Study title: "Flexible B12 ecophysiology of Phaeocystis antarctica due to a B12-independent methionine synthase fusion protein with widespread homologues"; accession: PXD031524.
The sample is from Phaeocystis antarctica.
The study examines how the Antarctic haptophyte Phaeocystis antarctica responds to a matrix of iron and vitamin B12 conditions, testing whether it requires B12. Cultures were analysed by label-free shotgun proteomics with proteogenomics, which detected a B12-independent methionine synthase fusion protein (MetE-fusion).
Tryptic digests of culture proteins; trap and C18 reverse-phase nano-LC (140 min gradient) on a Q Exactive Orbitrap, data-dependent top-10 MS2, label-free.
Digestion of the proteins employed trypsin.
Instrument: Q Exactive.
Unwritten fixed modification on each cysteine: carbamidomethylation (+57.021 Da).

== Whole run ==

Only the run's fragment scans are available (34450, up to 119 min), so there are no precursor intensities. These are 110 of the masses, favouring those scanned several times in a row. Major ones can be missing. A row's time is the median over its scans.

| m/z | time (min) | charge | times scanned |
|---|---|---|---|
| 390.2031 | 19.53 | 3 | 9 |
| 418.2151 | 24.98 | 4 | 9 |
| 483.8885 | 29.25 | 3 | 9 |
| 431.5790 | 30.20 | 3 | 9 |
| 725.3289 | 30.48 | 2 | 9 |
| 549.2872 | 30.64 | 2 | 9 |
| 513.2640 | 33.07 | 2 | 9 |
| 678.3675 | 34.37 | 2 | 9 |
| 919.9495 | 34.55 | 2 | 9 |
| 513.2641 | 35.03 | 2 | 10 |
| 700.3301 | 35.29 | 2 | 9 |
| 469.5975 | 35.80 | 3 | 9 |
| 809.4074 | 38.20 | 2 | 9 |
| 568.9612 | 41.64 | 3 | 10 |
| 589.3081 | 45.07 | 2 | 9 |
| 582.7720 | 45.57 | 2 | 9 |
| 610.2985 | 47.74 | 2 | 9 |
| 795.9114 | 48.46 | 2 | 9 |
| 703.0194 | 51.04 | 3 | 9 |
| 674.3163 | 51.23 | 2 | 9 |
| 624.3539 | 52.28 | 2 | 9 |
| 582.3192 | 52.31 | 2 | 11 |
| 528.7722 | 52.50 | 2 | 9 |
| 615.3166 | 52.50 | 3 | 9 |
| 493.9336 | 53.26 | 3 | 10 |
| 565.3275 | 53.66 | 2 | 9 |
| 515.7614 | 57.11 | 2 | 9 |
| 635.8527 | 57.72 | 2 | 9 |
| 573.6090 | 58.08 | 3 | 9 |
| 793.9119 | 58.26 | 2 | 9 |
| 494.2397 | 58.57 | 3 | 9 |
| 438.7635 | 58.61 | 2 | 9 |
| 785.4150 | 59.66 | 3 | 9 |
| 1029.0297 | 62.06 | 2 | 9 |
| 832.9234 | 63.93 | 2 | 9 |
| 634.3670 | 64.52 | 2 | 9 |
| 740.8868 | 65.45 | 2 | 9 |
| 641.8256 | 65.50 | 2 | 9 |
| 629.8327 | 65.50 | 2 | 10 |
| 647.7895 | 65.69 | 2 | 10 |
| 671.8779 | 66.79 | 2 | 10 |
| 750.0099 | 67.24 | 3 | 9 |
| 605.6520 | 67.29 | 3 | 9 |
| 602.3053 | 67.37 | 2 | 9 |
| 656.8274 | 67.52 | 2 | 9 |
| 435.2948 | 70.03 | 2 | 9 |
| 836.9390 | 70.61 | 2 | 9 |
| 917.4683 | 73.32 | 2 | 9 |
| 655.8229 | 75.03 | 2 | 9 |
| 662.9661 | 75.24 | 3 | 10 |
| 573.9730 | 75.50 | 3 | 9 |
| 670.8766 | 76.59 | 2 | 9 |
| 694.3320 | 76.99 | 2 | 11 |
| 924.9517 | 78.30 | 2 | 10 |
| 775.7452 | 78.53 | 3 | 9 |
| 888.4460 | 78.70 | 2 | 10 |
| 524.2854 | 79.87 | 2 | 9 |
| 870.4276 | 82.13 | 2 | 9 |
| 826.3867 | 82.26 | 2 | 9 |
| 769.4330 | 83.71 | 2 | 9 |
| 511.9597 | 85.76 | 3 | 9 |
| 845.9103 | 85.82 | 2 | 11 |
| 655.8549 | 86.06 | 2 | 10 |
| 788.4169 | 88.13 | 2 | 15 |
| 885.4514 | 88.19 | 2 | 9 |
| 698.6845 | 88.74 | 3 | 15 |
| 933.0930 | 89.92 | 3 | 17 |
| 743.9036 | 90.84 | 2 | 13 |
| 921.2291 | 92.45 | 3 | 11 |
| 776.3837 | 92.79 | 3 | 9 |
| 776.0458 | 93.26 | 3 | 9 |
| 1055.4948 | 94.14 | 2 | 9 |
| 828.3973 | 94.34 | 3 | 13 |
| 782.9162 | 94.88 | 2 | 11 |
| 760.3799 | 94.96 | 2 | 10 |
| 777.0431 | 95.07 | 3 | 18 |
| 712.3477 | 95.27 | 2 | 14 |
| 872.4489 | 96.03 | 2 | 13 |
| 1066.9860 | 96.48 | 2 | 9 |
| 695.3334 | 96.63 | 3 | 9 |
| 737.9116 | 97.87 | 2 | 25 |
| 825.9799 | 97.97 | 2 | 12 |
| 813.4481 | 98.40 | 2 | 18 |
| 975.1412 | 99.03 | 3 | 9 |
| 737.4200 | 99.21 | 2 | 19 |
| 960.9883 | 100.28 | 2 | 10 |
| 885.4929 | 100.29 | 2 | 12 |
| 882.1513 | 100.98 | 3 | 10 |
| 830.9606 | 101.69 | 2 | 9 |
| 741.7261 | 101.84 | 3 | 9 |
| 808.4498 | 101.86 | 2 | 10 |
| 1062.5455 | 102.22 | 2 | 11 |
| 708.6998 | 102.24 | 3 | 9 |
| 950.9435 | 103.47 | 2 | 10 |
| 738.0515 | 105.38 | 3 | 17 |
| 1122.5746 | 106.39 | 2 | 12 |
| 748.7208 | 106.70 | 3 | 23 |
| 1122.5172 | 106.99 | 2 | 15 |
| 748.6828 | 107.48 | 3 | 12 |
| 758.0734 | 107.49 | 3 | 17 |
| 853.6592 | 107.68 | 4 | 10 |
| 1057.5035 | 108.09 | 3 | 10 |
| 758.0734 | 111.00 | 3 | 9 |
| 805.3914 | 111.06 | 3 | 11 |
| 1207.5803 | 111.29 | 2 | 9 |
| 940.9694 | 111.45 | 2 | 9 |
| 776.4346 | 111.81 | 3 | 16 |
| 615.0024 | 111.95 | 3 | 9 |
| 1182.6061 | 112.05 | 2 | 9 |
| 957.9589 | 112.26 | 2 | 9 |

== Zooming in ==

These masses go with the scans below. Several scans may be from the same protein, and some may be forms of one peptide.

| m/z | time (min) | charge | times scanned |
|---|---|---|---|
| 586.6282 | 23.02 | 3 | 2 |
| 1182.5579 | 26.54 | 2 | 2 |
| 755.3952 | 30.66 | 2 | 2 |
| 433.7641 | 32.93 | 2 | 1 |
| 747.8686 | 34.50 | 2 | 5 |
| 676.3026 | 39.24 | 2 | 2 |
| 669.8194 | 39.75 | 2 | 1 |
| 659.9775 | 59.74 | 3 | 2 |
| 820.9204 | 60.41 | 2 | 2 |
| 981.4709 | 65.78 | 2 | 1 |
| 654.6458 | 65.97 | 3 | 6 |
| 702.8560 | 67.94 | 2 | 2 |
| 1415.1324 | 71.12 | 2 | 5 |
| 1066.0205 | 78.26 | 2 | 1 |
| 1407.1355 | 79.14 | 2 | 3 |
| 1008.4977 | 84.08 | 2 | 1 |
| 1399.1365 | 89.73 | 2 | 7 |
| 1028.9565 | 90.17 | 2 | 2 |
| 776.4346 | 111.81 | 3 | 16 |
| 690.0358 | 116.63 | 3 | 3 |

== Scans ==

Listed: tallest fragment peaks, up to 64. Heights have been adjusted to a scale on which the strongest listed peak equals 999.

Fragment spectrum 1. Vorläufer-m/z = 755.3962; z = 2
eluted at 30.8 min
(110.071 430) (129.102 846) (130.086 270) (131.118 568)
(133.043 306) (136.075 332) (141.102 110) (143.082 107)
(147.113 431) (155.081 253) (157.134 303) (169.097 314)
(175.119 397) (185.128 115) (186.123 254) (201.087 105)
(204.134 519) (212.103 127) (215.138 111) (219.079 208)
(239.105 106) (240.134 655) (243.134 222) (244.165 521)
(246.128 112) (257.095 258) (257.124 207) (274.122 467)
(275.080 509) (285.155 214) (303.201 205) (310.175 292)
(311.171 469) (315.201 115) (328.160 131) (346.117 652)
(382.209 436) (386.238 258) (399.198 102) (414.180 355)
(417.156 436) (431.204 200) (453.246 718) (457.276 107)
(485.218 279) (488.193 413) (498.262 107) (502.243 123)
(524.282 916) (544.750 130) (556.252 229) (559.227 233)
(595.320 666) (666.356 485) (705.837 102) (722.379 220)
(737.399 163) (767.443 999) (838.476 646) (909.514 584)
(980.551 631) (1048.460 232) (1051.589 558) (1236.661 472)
Ion assignments: 129.102 = y1-H2O; 130.086 = y1-NH3; 133.043 = imm(C(cam)); 147.113 = y1; 240.134 = internal-AAP; 244.165 = y2; 246.128 = a2; 257.124 = internal-GGAA; 274.122 = b2; 275.080 = internal-CGG; 285.155 = internal-AAAA; 311.171 = internal-AAAP; 315.201 = y3; 346.117 = internal-CGGA; 382.209 = internal-PAAAA; 386.238 = y4; 453.246 = internal-PAAAAA; 457.276 = y5; 767.443 = y9; 838.476 = y10; 909.514 = y11; 980.551 = y12; 1051.589 = y13; 1236.661 = y16
Leading candidate: LCGGAAAAAPAAAAAAPK (99%)

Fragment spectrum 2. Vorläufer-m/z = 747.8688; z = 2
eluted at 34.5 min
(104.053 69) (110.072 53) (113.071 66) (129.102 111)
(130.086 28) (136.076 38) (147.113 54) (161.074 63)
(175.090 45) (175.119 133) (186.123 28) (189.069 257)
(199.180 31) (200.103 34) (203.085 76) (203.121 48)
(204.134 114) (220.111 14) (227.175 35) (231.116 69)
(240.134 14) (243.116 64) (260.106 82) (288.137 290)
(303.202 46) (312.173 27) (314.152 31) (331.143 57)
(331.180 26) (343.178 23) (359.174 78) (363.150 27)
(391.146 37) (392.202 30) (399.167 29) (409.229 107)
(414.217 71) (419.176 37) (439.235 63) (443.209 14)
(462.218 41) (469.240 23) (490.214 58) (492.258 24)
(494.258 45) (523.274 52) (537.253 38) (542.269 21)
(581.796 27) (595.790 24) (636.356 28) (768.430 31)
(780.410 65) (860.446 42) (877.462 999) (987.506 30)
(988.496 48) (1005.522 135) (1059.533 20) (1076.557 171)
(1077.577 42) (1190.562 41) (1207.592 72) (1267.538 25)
Ion assignments: 104.053 = imm(M); 110.072 = imm(H); 161.074 = a2; 175.090 = internal-MA-CO; 175.119 = y1; 189.069 = b2; 200.103 = internal-AQ; 203.085 = internal-MA; 203.121 = internal-MV-CO; 231.116 = internal-MV; 288.137 = b3; 312.173 = y2; 331.143 = internal-MAQ; 392.202 = y3-NH3; 409.229 = y3; 419.176 = b4; 439.235 = y8²⁺; 462.218 = a5; 469.240 = internal-PGSIN; 490.214 = b5; 494.258 = y9-H2O²⁺; 523.274 = y4; 595.790 = y11-NH3²⁺; 636.356 = y5; 780.410 = y7; 877.462 = y8; 987.506 = y9-H2O; 988.496 = y9-NH3; 1005.522 = y9; 1059.533 = y10-NH3; 1076.557 = y10; 1190.562 = y11-NH3; 1207.592 = y11
Leading candidate: GMVMAQPGSINPHR (99%)

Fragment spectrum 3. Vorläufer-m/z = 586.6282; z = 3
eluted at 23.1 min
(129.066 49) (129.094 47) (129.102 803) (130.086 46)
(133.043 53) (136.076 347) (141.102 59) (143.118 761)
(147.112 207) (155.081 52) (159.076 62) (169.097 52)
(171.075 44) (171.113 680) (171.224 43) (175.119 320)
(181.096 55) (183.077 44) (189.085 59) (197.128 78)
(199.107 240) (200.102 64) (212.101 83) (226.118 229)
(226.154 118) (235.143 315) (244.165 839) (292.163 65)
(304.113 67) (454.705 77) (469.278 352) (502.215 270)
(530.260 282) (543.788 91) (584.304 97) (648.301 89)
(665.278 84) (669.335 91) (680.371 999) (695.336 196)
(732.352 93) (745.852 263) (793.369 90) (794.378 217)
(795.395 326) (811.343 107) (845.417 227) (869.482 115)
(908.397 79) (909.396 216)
Ion assignments: 129.102 = y1-H2O; 130.086 = y1-NH3; 136.076 = imm(Y); 141.102 = internal-AP-CO; 143.118 = a2; 147.112 = y1; 169.097 = internal-AP; 171.075 = internal-TS-H2O; 171.113 = b2; 181.096 = internal-PT-H2O; 189.085 = internal-TS; 199.107 = internal-PT; 212.101 = internal-PN; 226.118 = internal-PQ; 226.154 = y2-H2O; 235.143 = y4²⁺; 244.165 = y2; 292.163 = y5²⁺; 304.113 = internal-STD; 469.278 = y4; 502.215 = internal-PTSTD; 543.788 = y9²⁺; 665.278 = internal-PTSTDY; 680.371 = y6; 695.336 = y12²⁺; 745.852 = y13²⁺; 794.378 = y14²⁺; 795.395 = y7
Leading candidate: VAPTSTDYKDPNPQPK (99%)

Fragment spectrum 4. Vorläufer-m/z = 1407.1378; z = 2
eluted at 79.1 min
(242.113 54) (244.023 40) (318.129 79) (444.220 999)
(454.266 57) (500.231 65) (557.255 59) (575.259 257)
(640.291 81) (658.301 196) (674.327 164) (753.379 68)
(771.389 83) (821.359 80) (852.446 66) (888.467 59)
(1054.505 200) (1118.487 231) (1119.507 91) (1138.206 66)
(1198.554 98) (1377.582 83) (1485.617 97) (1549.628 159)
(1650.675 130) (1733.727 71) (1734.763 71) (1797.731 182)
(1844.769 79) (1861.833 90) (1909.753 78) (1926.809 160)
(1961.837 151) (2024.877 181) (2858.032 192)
Ion assignments: 242.113 = internal-GSP; 318.129 = b3; 444.220 = y4; 500.231 = b5-H2O; 557.255 = b6-H2O; 575.259 = b6; 658.301 = b7-H2O; 674.327 = y6; 771.389 = b8-H2O; 821.359 = y7; 888.467 = b9; 1054.505 = y10-CH4SO; 1118.487 = y10; 1198.554 = y12-CH4SO; 1377.582 = y13; 1549.628 = y15; 1650.675 = y16; 1797.731 = y17; 2024.877 = y19
Leading candidate: TTDVTGTIVQFTGDDGSPAEM[Oxidation]VMPGDR (90%)

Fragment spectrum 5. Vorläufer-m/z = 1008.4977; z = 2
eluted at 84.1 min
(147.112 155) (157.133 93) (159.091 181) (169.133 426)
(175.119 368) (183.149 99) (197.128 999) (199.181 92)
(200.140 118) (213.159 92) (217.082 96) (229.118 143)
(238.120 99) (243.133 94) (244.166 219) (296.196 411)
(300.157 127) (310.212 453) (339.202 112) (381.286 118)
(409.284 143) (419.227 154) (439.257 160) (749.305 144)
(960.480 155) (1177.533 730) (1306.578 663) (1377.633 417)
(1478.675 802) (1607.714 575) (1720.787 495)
Ion assignments: 169.133 = a2; 175.119 = y1; 197.128 = b2; 213.159 = internal-VL; 243.133 = internal-LE; 296.196 = b3; 310.212 = internal-PVL; 381.286 = a4; 409.284 = b4; 439.257 = internal-PVLE; 960.480 = y9; 1177.533 = y11; 1306.578 = y12; 1377.633 = y13; 1478.675 = y14; 1607.714 = y15; 1720.787 = y16
Leading candidate: VPVLETAEGCICEAGAIAR (99%)

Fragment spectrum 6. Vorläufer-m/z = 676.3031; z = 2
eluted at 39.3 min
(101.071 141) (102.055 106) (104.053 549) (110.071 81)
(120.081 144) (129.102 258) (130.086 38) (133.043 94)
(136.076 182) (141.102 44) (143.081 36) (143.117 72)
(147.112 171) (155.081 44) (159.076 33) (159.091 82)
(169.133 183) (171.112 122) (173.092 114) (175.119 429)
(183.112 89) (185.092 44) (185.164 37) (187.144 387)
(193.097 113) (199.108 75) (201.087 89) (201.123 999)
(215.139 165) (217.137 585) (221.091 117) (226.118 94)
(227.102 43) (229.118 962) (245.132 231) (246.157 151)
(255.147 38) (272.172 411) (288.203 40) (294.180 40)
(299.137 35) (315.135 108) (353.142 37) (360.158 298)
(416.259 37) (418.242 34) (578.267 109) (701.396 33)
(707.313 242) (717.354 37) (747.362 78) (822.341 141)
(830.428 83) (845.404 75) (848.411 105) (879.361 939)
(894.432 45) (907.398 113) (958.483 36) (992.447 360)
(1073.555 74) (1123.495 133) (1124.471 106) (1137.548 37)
Ion assignments: 102.055 = imm(E); 104.053 = imm(M); 133.043 = imm(C(cam)); 143.081 = internal-AA; 143.117 = internal-IG-CO; 155.081 = internal-TA-H2O; 171.112 = internal-IG; 173.092 = internal-TA; 175.119 = y1; 201.123 = a2; 217.137 = internal-IM-CO; 229.118 = b2; 245.132 = internal-IM; 246.157 = y2; 360.158 = b3; 418.242 = y4; 578.267 = y5; 707.313 = y6; 822.341 = y7; 879.361 = y8; 992.447 = y9; 1123.495 = y10
Leading candidate: DIMIGDECTAAR (99%)

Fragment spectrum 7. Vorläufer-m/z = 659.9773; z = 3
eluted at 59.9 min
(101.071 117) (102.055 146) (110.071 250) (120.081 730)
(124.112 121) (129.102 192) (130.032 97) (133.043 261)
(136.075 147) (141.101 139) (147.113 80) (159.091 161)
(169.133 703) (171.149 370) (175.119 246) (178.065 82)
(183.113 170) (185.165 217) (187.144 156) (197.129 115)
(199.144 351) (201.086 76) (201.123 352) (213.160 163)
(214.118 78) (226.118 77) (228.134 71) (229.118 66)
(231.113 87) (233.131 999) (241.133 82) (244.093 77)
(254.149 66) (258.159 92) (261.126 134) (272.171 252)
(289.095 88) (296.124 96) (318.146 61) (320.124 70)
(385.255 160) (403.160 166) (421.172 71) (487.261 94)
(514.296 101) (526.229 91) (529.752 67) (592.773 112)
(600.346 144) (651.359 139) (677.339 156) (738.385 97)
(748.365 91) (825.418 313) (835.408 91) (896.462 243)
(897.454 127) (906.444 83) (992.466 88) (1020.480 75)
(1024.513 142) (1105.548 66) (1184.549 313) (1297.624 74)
Ion assignments: 101.071 = imm(Q); 102.055 = imm(E); 110.071 = imm(H); 120.081 = imm(F); 133.043 = imm(C(cam)); 175.119 = y1; 197.129 = b2-CH4SO; 233.131 = a2; 254.149 = b3-CH4SO; 261.126 = b2; 272.171 = y2; 318.146 = b3; 320.124 = internal-GDF; 385.255 = y3; 421.172 = internal-GDFT; 514.296 = y4; 592.773 = y10²⁺; 651.359 = y5; 738.385 = y6; 825.418 = y7; 896.462 = y8; 1024.513 = y9; 1184.549 = y10; 1297.624 = y11
Leading candidate: M[Oxidation]IGDFTICQASSHELPR (99%)

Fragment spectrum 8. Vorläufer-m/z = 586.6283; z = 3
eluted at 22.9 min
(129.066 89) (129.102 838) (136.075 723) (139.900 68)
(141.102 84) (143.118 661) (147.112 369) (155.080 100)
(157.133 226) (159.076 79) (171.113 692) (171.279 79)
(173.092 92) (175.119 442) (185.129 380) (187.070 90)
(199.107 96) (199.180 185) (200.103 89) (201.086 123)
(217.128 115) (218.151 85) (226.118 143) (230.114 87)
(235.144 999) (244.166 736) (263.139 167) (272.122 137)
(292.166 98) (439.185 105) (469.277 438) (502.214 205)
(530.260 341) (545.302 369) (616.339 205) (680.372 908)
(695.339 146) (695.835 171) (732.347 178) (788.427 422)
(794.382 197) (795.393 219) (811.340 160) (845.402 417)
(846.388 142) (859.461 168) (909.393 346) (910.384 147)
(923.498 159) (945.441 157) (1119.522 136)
Same precursor as scan 3 and at about the same time. Recurring here: scan 3's y2, y4, y4²⁺, y5²⁺, y6, y7, y12²⁺ and y14²⁺.
Ion assignments: 129.102 = y1-H2O; 136.075 = imm(Y); 143.118 = a2; 147.112 = y1; 171.113 = b2; 199.107 = internal-PT; 226.118 = internal-PQ; 235.144 = y4²⁺; 244.166 = y2; 292.166 = y5²⁺; 469.277 = y4; 502.214 = internal-PTSTD; 680.372 = y6; 695.339 = y12²⁺; 695.835 = y12²⁺ M+1; 794.382 = y14²⁺; 795.393 = y7; 923.498 = y8
Leading candidate: VAPTSTDYKDPNPQPK (99%)

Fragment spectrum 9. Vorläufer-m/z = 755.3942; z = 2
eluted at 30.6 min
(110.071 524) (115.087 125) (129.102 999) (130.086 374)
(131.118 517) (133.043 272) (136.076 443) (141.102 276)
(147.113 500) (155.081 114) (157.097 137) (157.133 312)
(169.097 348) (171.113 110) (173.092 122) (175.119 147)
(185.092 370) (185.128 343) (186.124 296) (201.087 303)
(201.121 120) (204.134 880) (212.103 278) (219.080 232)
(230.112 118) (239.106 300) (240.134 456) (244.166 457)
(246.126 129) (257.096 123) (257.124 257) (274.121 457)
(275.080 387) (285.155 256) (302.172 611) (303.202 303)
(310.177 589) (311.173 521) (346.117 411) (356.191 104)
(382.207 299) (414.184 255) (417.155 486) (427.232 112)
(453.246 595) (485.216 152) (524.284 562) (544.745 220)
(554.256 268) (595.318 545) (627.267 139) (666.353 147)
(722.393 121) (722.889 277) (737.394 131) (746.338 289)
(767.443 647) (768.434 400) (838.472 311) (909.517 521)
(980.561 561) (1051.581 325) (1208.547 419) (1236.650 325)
Same precursor as scan 1 and at about the same time. Shared peaks include that scan's y1, y2, y9, y10, y11, y12, y13 and y16.
Ion assignments: 129.102 = y1-H2O; 130.086 = y1-NH3; 133.043 = imm(C(cam)); 147.113 = y1; 240.134 = internal-AAP; 244.166 = y2; 246.126 = a2; 257.124 = internal-GGAA; 274.121 = b2; 275.080 = internal-CGG; 285.155 = internal-AAAA; 311.173 = internal-AAAP; 346.117 = internal-CGGA; 382.207 = internal-PAAAA; 453.246 = internal-PAAAAA; 767.443 = y9; 838.472 = y10; 909.517 = y11; 980.561 = y12; 1051.581 = y13; 1236.650 = y16
Leading candidate: LCGGAAAAAPAAAAAAPK (90%)

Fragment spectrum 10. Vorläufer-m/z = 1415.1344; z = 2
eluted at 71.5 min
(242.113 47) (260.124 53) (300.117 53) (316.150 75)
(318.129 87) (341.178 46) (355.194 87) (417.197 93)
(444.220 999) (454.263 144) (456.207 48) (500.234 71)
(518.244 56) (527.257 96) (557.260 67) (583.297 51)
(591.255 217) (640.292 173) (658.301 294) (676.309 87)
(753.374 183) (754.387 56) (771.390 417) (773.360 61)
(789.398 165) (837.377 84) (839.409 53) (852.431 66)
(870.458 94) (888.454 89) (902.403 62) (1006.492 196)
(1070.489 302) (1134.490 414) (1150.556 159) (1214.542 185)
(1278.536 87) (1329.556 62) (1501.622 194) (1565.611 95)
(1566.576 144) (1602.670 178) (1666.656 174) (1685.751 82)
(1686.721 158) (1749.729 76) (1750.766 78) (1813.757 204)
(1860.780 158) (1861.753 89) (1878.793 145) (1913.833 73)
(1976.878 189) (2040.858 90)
Relative to scan 4, the neutral mass is about 15.99 Da heavier. Shared peaks include scan 4's b3 and y4. Moved by the same mass: that scan's y10 to 1134.490, y15 to 1565.611, y16 to 1666.656, y19 to 2040.858.
Ion assignments: 242.113 = internal-GSP; 260.124 = internal-TGT; 300.117 = b3-H2O; 316.150 = internal-TDV; 318.129 = b3; 417.197 = b4; 444.220 = y4; 500.234 = b5-H2O; 518.244 = b5; 527.257 = y5-CH4SO; 557.260 = b6-H2O; 591.255 = y5; 658.301 = b7-H2O; 676.309 = b7; 771.390 = b8-H2O; 773.360 = y7-CH4SO; 789.398 = b8; 870.458 = b9-H2O; 902.403 = y8-CH4SO; 1070.489 = y10-CH4SO; 1134.490 = y10; 1214.542 = y12-CH4SO; 1278.536 = y12; 1501.622 = y15-CH4SO; 1565.611 = y15; 1602.670 = y16-CH4SO; 1666.656 = y16; 1749.729 = y17-CH4SO; 2040.858 = y19
Leading candidate: TTDVTGTIVQFTGDDGSPAEM[Oxidation]VM[Oxidation]PGDR (99%)

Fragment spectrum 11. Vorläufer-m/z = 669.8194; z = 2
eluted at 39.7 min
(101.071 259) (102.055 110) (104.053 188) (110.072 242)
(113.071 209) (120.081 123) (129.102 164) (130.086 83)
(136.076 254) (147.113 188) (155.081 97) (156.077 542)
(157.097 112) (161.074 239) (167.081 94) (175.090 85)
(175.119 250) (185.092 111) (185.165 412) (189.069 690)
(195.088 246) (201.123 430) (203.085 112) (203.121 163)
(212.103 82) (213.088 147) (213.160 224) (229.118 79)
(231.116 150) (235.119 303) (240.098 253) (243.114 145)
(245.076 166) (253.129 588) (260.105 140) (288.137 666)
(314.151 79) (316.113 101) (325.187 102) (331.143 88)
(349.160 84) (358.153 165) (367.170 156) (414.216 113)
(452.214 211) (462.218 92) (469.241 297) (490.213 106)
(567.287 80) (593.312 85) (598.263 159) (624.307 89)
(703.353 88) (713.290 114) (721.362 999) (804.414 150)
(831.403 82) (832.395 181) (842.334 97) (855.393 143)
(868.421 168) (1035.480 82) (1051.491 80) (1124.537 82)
Against scan 2, this peptide measures about 156.10 Da lighter. Recurring here: scan 2's b2, b3 and b5. Moved by the same mass: scan 2's y2 to 156.077 (y1 here), y3 to 253.129 (y2 here), y4 to 367.170 (y3 here), y7 to 624.307 (y6 here), y8 to 721.362 (y7 here).
Ion assignments: 101.071 = imm(Q); 104.053 = imm(M); 110.072 = imm(H); 155.081 = internal-PG; 156.077 = y1; 161.074 = a2; 175.090 = internal-MA-CO; 189.069 = b2; 201.123 = internal-SI; 203.085 = internal-MA; 203.121 = internal-MV-CO; 212.103 = internal-NP; 231.116 = internal-MV; 235.119 = y2-H2O; 253.129 = y2; 288.137 = b3; 325.187 = internal-INP; 331.143 = internal-MAQ; 349.160 = y3-H2O; 367.170 = y3; 452.214 = y9-NH3²⁺; 462.218 = a5; 469.241 = internal-PGSIN; 490.213 = b5; 567.287 = y5; 624.307 = y6; 703.353 = y7-H2O; 721.362 = y7; 831.403 = y8-H2O; 832.395 = y8-NH3; 1051.491 = y10
Leading candidate: GMVMAQPGSINPH (99%)

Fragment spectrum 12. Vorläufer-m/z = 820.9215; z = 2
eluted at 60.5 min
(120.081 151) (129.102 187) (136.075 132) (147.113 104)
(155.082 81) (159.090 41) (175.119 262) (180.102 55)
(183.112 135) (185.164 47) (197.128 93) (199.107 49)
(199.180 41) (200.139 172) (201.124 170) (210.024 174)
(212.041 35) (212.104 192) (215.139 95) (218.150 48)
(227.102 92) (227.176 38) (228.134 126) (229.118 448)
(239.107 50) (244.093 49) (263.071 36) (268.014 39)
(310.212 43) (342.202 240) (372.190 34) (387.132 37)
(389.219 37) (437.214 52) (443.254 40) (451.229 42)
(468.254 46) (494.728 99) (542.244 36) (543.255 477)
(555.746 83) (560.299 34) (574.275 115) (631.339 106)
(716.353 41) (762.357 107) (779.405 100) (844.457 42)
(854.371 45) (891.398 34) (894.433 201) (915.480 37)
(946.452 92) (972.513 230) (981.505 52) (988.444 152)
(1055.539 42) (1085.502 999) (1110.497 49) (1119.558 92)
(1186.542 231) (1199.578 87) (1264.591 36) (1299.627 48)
Ion assignments: 175.119 = y1; 197.128 = internal-LT-H2O; 199.107 = internal-TP; 199.180 = internal-LL-CO; 201.124 = a2; 215.139 = internal-LT; 227.102 = internal-PE; 227.176 = internal-LL; 229.118 = b2; 342.202 = b3; 494.728 = y9²⁺; 543.255 = y10²⁺; 762.357 = y7; 891.398 = y8; 988.444 = y9; 1085.502 = y10; 1186.542 = y11; 1299.627 = y12
Leading candidate: VELLTPPEGCAIGER (99%)
Probable co-eluting peptide: KGPNAPDVDM[Oxidation]SVLM[Oxidation]GANVANEVAK, 3+, precursor 820.40. Ions: 147.113 = y1; 218.150 = y2; 468.254 = b5; 560.299 = y5; 631.339 = y6; 779.405 = b8; 844.457 = y8; 894.433 = b9; 972.513 = y10

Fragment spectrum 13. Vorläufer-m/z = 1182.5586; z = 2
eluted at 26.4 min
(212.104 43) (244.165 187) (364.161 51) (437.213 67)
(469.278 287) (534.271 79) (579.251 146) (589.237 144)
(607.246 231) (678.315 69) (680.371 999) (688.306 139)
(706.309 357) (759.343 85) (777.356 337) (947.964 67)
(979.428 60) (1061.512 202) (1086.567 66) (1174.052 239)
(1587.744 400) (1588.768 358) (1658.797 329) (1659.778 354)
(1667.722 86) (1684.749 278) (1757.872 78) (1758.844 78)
Relative to scan 8, the neutral mass is about 606.24 Da heavier. Recurring here: scan 8's y2, y4 and y6. Shifted by that mass: scan 8's b2 to 777.356 (b7 here).
Ion assignments: 212.104 = internal-NP; 244.165 = y2; 364.161 = internal-PEH; 437.213 = internal-EHVA; 469.278 = y4; 579.251 = a5; 589.237 = b5-H2O; 607.246 = b5; 678.315 = a6; 680.371 = y6; 688.306 = b6-H2O; 706.309 = b6; 759.343 = b7-H2O; 777.356 = b7; 947.964 = y17²⁺; 1086.567 = y9; 1174.052 = precursor-NH3²⁺; 1587.744 = y14; 1658.797 = y15; 1667.722 = b15-NH3; 1684.749 = b15; 1757.872 = y16
Leading candidate: ENPEHVAPTSTDYKDPNPQPK (90%)

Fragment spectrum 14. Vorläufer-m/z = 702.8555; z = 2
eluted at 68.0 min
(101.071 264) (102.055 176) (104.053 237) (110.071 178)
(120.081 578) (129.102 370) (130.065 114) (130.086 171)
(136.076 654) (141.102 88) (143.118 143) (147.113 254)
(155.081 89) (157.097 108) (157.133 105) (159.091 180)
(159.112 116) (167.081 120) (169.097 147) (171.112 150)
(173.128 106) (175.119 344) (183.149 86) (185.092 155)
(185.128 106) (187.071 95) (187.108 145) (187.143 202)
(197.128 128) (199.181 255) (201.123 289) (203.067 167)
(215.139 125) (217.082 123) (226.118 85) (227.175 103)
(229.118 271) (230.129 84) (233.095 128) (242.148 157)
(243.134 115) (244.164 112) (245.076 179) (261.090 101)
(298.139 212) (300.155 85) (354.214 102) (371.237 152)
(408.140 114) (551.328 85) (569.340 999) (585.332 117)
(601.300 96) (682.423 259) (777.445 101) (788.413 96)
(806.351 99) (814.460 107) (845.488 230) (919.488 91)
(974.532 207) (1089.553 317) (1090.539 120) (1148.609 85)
Ion assignments: 102.055 = imm(E); 136.076 = imm(Y); 175.119 = y1; 203.067 = b2; 298.139 = b3-H2O; 354.214 = y3-NH3; 371.237 = y3; 408.140 = internal-DEY; 551.328 = y5-H2O; 569.340 = y5; 682.423 = y6; 845.488 = y7; 974.532 = y8; 1089.553 = y9
Leading candidate: DSIDEYIPTPVR (99%)

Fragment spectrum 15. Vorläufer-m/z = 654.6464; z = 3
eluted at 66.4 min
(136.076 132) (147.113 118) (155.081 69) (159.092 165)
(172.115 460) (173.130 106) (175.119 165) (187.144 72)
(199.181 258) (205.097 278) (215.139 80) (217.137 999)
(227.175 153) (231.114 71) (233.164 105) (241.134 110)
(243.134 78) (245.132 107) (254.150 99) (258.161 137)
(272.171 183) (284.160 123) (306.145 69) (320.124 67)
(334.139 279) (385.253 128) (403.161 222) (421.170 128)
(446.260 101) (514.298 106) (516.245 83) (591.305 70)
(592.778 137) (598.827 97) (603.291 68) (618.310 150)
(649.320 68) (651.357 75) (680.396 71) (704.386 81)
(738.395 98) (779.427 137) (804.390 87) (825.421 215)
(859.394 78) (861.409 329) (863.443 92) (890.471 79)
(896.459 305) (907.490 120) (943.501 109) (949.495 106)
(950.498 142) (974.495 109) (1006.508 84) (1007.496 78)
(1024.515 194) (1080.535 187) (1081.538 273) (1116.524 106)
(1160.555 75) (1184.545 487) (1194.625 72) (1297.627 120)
Compared with scan 7, this peptide measures about 15.99 Da lighter. Recurring here: scan 7's y5, y6, y7, y8, y9, y10, y10²⁺ and y11. Moved by the same mass: that scan's b2 to 245.132.
Ion assignments: 175.119 = y1; 217.137 = a2; 245.132 = b2; 272.171 = y2; 320.124 = internal-GDF; 385.253 = y3; 421.170 = internal-GDFT; 514.298 = y4; 592.778 = y10²⁺; 649.320 = y11²⁺; 651.357 = y5; 738.395 = y6; 825.421 = y7; 859.394 = y15²⁺; 896.459 = y8; 1006.508 = y9-H2O; 1007.496 = y9-NH3; 1024.515 = y9; 1184.545 = y10; 1297.627 = y11
Leading candidate: MIGDFTICQASSHELPR (99%)

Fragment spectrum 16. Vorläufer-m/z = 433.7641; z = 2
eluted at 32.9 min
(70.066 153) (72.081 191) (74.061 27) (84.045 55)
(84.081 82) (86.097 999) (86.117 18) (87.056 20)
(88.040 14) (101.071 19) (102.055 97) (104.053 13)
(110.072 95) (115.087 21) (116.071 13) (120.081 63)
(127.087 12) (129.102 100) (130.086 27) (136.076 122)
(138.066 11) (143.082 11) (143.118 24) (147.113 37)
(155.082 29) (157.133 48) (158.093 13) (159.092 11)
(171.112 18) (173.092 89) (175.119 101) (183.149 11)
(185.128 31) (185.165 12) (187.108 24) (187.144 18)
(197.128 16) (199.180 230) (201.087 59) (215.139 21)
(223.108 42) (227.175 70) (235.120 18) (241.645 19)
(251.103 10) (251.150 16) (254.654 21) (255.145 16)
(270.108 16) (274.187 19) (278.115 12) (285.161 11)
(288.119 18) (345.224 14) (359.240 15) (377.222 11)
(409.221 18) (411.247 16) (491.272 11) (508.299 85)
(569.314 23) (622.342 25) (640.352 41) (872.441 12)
Ion assignments: 84.045 = imm(E-H2O); 84.081 = imm(K-NH3); 86.097 = imm(L/I); 102.055 = imm(E); 110.072 = imm(H); 157.133 = internal-LA-CO; 158.093 = y1-NH3; 175.119 = y1; 185.128 = internal-LA; 199.180 = a2; 227.175 = b2; 285.161 = y4²⁺; 377.222 = y6²⁺; 569.314 = y4; 622.342 = y5-H2O; 640.352 = y5
Leading candidate: LLAKEHR (85%)

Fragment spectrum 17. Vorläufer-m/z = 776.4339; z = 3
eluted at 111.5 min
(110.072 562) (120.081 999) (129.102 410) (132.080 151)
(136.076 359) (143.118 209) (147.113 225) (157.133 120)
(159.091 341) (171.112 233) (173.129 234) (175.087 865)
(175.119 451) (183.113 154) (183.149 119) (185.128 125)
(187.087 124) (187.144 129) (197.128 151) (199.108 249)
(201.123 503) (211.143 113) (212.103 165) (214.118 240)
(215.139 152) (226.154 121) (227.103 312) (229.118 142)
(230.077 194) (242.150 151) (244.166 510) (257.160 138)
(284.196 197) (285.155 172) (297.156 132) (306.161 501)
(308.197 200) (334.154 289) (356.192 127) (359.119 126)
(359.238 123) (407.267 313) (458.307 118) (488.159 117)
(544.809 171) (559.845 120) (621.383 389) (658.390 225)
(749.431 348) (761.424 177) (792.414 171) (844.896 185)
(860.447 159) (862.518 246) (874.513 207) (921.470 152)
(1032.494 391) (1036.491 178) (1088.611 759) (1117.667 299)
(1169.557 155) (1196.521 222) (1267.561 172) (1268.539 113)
Ion assignments: 136.076 = imm(Y); 175.087 = a2; 175.119 = y1; 284.196 = internal-VAL; 308.197 = internal-PPL; 359.238 = y3; 407.267 = internal-PPLV; 458.307 = y4; 544.809 = y9²⁺; 749.431 = y6; 862.518 = y7; 1088.611 = y9
Leading candidate: MAPPLVTLLSSEPEIQYVALR (90%)
Probable co-eluting peptide: FWEVVSDEHGIDPTGTYHGDSDLQLER, 4+, precursor 776.36. Ions: 334.154 = b2; 658.390 = y5; 860.447 = y7; 1032.494 = y9; 1169.557 = y10

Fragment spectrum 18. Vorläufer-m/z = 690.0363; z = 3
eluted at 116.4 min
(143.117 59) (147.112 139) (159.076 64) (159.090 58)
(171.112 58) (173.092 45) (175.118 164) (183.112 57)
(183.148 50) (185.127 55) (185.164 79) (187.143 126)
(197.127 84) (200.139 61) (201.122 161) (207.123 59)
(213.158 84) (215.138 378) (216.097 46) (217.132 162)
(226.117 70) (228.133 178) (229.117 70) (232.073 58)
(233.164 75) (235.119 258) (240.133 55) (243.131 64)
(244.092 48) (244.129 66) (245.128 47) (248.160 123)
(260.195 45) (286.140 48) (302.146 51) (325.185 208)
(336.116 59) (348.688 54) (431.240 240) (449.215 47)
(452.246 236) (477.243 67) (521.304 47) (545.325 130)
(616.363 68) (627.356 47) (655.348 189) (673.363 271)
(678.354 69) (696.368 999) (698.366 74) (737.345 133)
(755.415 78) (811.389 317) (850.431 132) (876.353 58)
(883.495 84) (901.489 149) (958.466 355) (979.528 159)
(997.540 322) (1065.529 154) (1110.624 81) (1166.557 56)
Ion assignments: 143.117 = internal-GI-CO; 147.112 = y1; 171.112 = internal-GI; 197.127 = internal-PV; 200.139 = a3; 207.123 = internal-PH-CO; 215.138 = internal-LE-CO; 217.132 = internal-PF-CO; 228.133 = b3; 235.119 = internal-PH; 243.131 = internal-LE; 245.128 = internal-PF; 248.160 = y2; 302.146 = internal-PFG; 325.185 = b4; 348.688 = y6²⁺; 431.240 = internal-PHPV; 449.215 = internal-PFGF; 452.246 = y4; 678.354 = y6-H2O; 696.368 = y6; 755.415 = b8; 811.389 = y7; 958.466 = y8; 979.528 = b10-H2O; 997.540 = b10; 1110.624 = b11
Leading candidate: GGIPHPVPLELFDPFGFTK (99%)

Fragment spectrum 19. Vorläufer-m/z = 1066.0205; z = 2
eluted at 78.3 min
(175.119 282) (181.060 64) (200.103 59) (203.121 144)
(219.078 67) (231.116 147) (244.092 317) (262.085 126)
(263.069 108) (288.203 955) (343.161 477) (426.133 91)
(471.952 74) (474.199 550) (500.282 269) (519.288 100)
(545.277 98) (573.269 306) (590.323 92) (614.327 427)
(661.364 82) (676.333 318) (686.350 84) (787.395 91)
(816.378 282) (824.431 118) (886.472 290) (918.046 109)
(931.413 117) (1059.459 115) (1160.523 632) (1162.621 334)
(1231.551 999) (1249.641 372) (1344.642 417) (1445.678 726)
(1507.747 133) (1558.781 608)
Ion assignments: 175.119 = y1; 203.121 = a2; 231.116 = b2; 244.092 = internal-QD; 288.203 = y2; 343.161 = internal-VQD; 474.199 = b4; 500.282 = y4; 545.277 = a5; 573.269 = b5; 614.327 = y5; 686.350 = b6; 787.395 = b7; 816.378 = y7; 931.413 = y8; 1059.459 = y9; 1160.523 = y10; 1231.551 = y11; 1344.642 = y12; 1445.678 = y13; 1558.781 = y14
Leading candidate: MVQDVLTLATQDSDNPDLR (99%)

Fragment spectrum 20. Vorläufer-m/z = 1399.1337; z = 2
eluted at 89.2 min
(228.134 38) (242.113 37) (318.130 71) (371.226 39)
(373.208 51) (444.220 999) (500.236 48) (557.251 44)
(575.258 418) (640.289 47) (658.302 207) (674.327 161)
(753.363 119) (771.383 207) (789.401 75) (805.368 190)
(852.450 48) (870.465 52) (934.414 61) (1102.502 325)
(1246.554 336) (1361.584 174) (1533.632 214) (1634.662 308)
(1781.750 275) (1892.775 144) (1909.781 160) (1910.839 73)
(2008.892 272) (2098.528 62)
Relative to scan 4, this peptide measures about 16.01 Da lighter. The peaks in common include that scan's b3, y4 and y6. Moved by the same mass: that scan's y7 to 805.368, y10 to 1102.502, y13 to 1361.584, y15 to 1533.632, y16 to 1634.662.
Ion assignments: 228.134 = internal-VQ; 242.113 = internal-GSP; 318.130 = b3; 371.226 = internal-GTIV; 373.208 = internal-TGTI; 444.220 = y4; 500.236 = b5-H2O; 557.251 = b6-H2O; 658.302 = b7-H2O; 674.327 = y6; 771.383 = b8-H2O; 789.401 = b8; 805.368 = y7; 870.465 = b9-H2O; 934.414 = y8; 1102.502 = y10; 1246.554 = y12; 1361.584 = y13; 1533.632 = y15; 1634.662 = y16; 1781.750 = y17; 1892.775 = y18-NH3; 2008.892 = y19
Leading candidate: TTDVTGTIVQFTGDDGSPAEMVMPGDR (99%)

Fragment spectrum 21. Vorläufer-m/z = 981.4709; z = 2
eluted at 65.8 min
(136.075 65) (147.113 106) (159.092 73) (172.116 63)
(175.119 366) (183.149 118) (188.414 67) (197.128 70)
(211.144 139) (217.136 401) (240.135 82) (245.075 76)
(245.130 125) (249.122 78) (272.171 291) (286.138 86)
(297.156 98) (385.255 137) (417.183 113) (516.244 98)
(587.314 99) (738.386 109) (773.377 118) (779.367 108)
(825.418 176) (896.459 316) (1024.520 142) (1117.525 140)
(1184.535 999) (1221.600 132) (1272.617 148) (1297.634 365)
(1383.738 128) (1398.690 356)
Same neutral mass as scan 15, at another charge. Recurring here: that scan's y2, y3, y6, y7, y8, y9, y10 and y11.
Ion assignments: 175.119 = y1; 183.149 = internal-LP-CO; 211.144 = internal-LP; 217.136 = a2; 245.130 = b2; 249.122 = internal-FT; 272.171 = y2; 286.138 = internal-IGD; 385.255 = y3; 417.183 = b4; 738.386 = y6; 773.377 = y13²⁺; 825.418 = y7; 896.459 = y8; 1024.520 = y9; 1184.535 = y10; 1297.634 = y11; 1398.690 = y12
Leading candidate: MIGDFTICQASSHELPR (90%)

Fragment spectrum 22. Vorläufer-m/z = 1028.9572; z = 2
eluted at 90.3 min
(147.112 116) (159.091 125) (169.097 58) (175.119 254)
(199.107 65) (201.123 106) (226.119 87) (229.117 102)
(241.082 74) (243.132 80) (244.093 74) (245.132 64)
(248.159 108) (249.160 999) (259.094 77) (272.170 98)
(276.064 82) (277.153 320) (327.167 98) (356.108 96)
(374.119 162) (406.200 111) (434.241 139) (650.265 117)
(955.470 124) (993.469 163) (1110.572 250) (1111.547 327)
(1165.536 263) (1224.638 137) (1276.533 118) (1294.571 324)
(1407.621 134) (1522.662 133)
Ion assignments: 147.112 = y1; 159.091 = imm(W); 201.123 = internal-DI-CO; 229.117 = internal-DI; 241.082 = internal-EE-H2O; 243.132 = internal-IE; 248.159 = y2; 249.160 = a2; 259.094 = internal-EE; 277.153 = b2; 356.108 = internal-EED-H2O; 374.119 = internal-EED; 406.200 = b3; 434.241 = y3; 650.265 = b5; 993.469 = y8; 1165.536 = y10; 1276.533 = y11-H2O; 1294.571 = y11; 1407.621 = y12; 1522.662 = y13
Leading candidate: YIEEDIEGDGLEEMWTK (99%)

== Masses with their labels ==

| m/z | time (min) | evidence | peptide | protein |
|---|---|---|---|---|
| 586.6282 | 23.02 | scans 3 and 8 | VAPTSTDYKDPNPQPK | Large ribosomal subunit protein uL18 C-terminal eukaryotes domain-containing protein (A0A7S0EHJ8) |
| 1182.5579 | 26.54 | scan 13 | ENPEHVAPTSTDYKDPNPQPK | Large ribosomal subunit protein uL18 C-terminal eukaryotes domain-containing protein (A0A7S0EHJ8) |
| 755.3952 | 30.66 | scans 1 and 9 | LCGGAAAAAPAAAAAAPK | Elongation factor 1-gamma (A0A7S0E794) |
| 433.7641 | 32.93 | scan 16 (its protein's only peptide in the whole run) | LLAKEHR | Uncharacterized protein (A0A7S0HPS6) (rests on one peptide) |
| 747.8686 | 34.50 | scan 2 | GMVMAQPGSINPHR | tufA |
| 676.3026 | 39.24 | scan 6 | DIMIGDECTAAR | Actin-related protein 2 (A0A7S0ES19) |
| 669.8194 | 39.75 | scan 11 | GMVMAQPGSINPH | tufA |
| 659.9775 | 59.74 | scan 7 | M[Oxidation]IGDFTICQASSHELPR | Large ribosomal subunit protein uL18 C-terminal eukaryotes domain-containing protein (A0A7S0EHJ8) |
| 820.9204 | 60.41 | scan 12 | VELLTPPEGCAIGER | tRNA-binding domain-containing protein (A0A7S0HMM9) |
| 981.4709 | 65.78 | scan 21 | MIGDFTICQASSHELPR | Large ribosomal subunit protein uL18 C-terminal eukaryotes domain-containing protein (A0A7S0EHJ8) |
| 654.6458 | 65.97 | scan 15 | MIGDFTICQASSHELPR | Large ribosomal subunit protein uL18 C-terminal eukaryotes domain-containing protein (A0A7S0EHJ8) |
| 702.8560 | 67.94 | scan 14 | DSIDEYIPTPVR | tufA |
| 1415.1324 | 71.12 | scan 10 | TTDVTGTIVQFTGDDGSPAEM[Oxidation]VM[Oxidation]PGDR | tufA |
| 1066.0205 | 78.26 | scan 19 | MVQDVLTLATQDSDNPDLR | Clathrin/coatomer adaptor adaptin-like N-terminal domain-containing protein (A0A7S0NE38) |
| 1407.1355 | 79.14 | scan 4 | TTDVTGTIVQFTGDDGSPAEM[Oxidation]VMPGDR | tufA |
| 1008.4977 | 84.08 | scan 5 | VPVLETAEGCICEAGAIAR | Elongation factor 1-gamma (A0A7S0E794) |
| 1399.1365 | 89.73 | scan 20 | TTDVTGTIVQFTGDDGSPAEMVMPGDR | tufA |
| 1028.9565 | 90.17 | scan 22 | YIEEDIEGDGLEEMWTK | Large ribosomal subunit protein uL18 C-terminal eukaryotes domain-containing protein (A0A7S0EHJ8) |
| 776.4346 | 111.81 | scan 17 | MAPPLVTLLSSEPEIQYVALR | Clathrin/coatomer adaptor adaptin-like N-terminal domain-containing protein (A0A7S0NE38) |
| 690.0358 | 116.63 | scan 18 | GGIPHPVPLELFDPFGFTK | Chlorophyll a-b binding protein, chloroplastic (A0A7S0E0K2) |

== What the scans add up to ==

- Scans 1, 5 and 9: 2 peptides of Elongation factor 1-gamma (PANT1444_LOCUS3421, A0A7S0E794). These scans cover residues 51-69 and 205-222 of its 296 residues.
- Scans 2, 4, 10, 11, 14 and 20: 4 peptides of Elongation factor Tu (tufA, G9FI86). These scans cover residues 204-215, 300-313 and 345-371 of its 409 residues.
- Scans 3, 7, 8, 13, 15, 21 and 22: 4 peptides of Large ribosomal subunit protein uL18 C-terminal eukaryotes domain-containing protein (PANT1444_LOCUS8845, A0A7S0EHJ8). These scans cover residues 69-85, 225-241 and 248-268 of its 304 residues.
- Scans 17 and 19: 2 peptides of Clathrin/coatomer adaptor adaptin-like N-terminal domain-containing protein (PANT1444_LOCUS19258, A0A7S0NE38). These scans cover residues 318-338 and 536-554 of its 700 residues.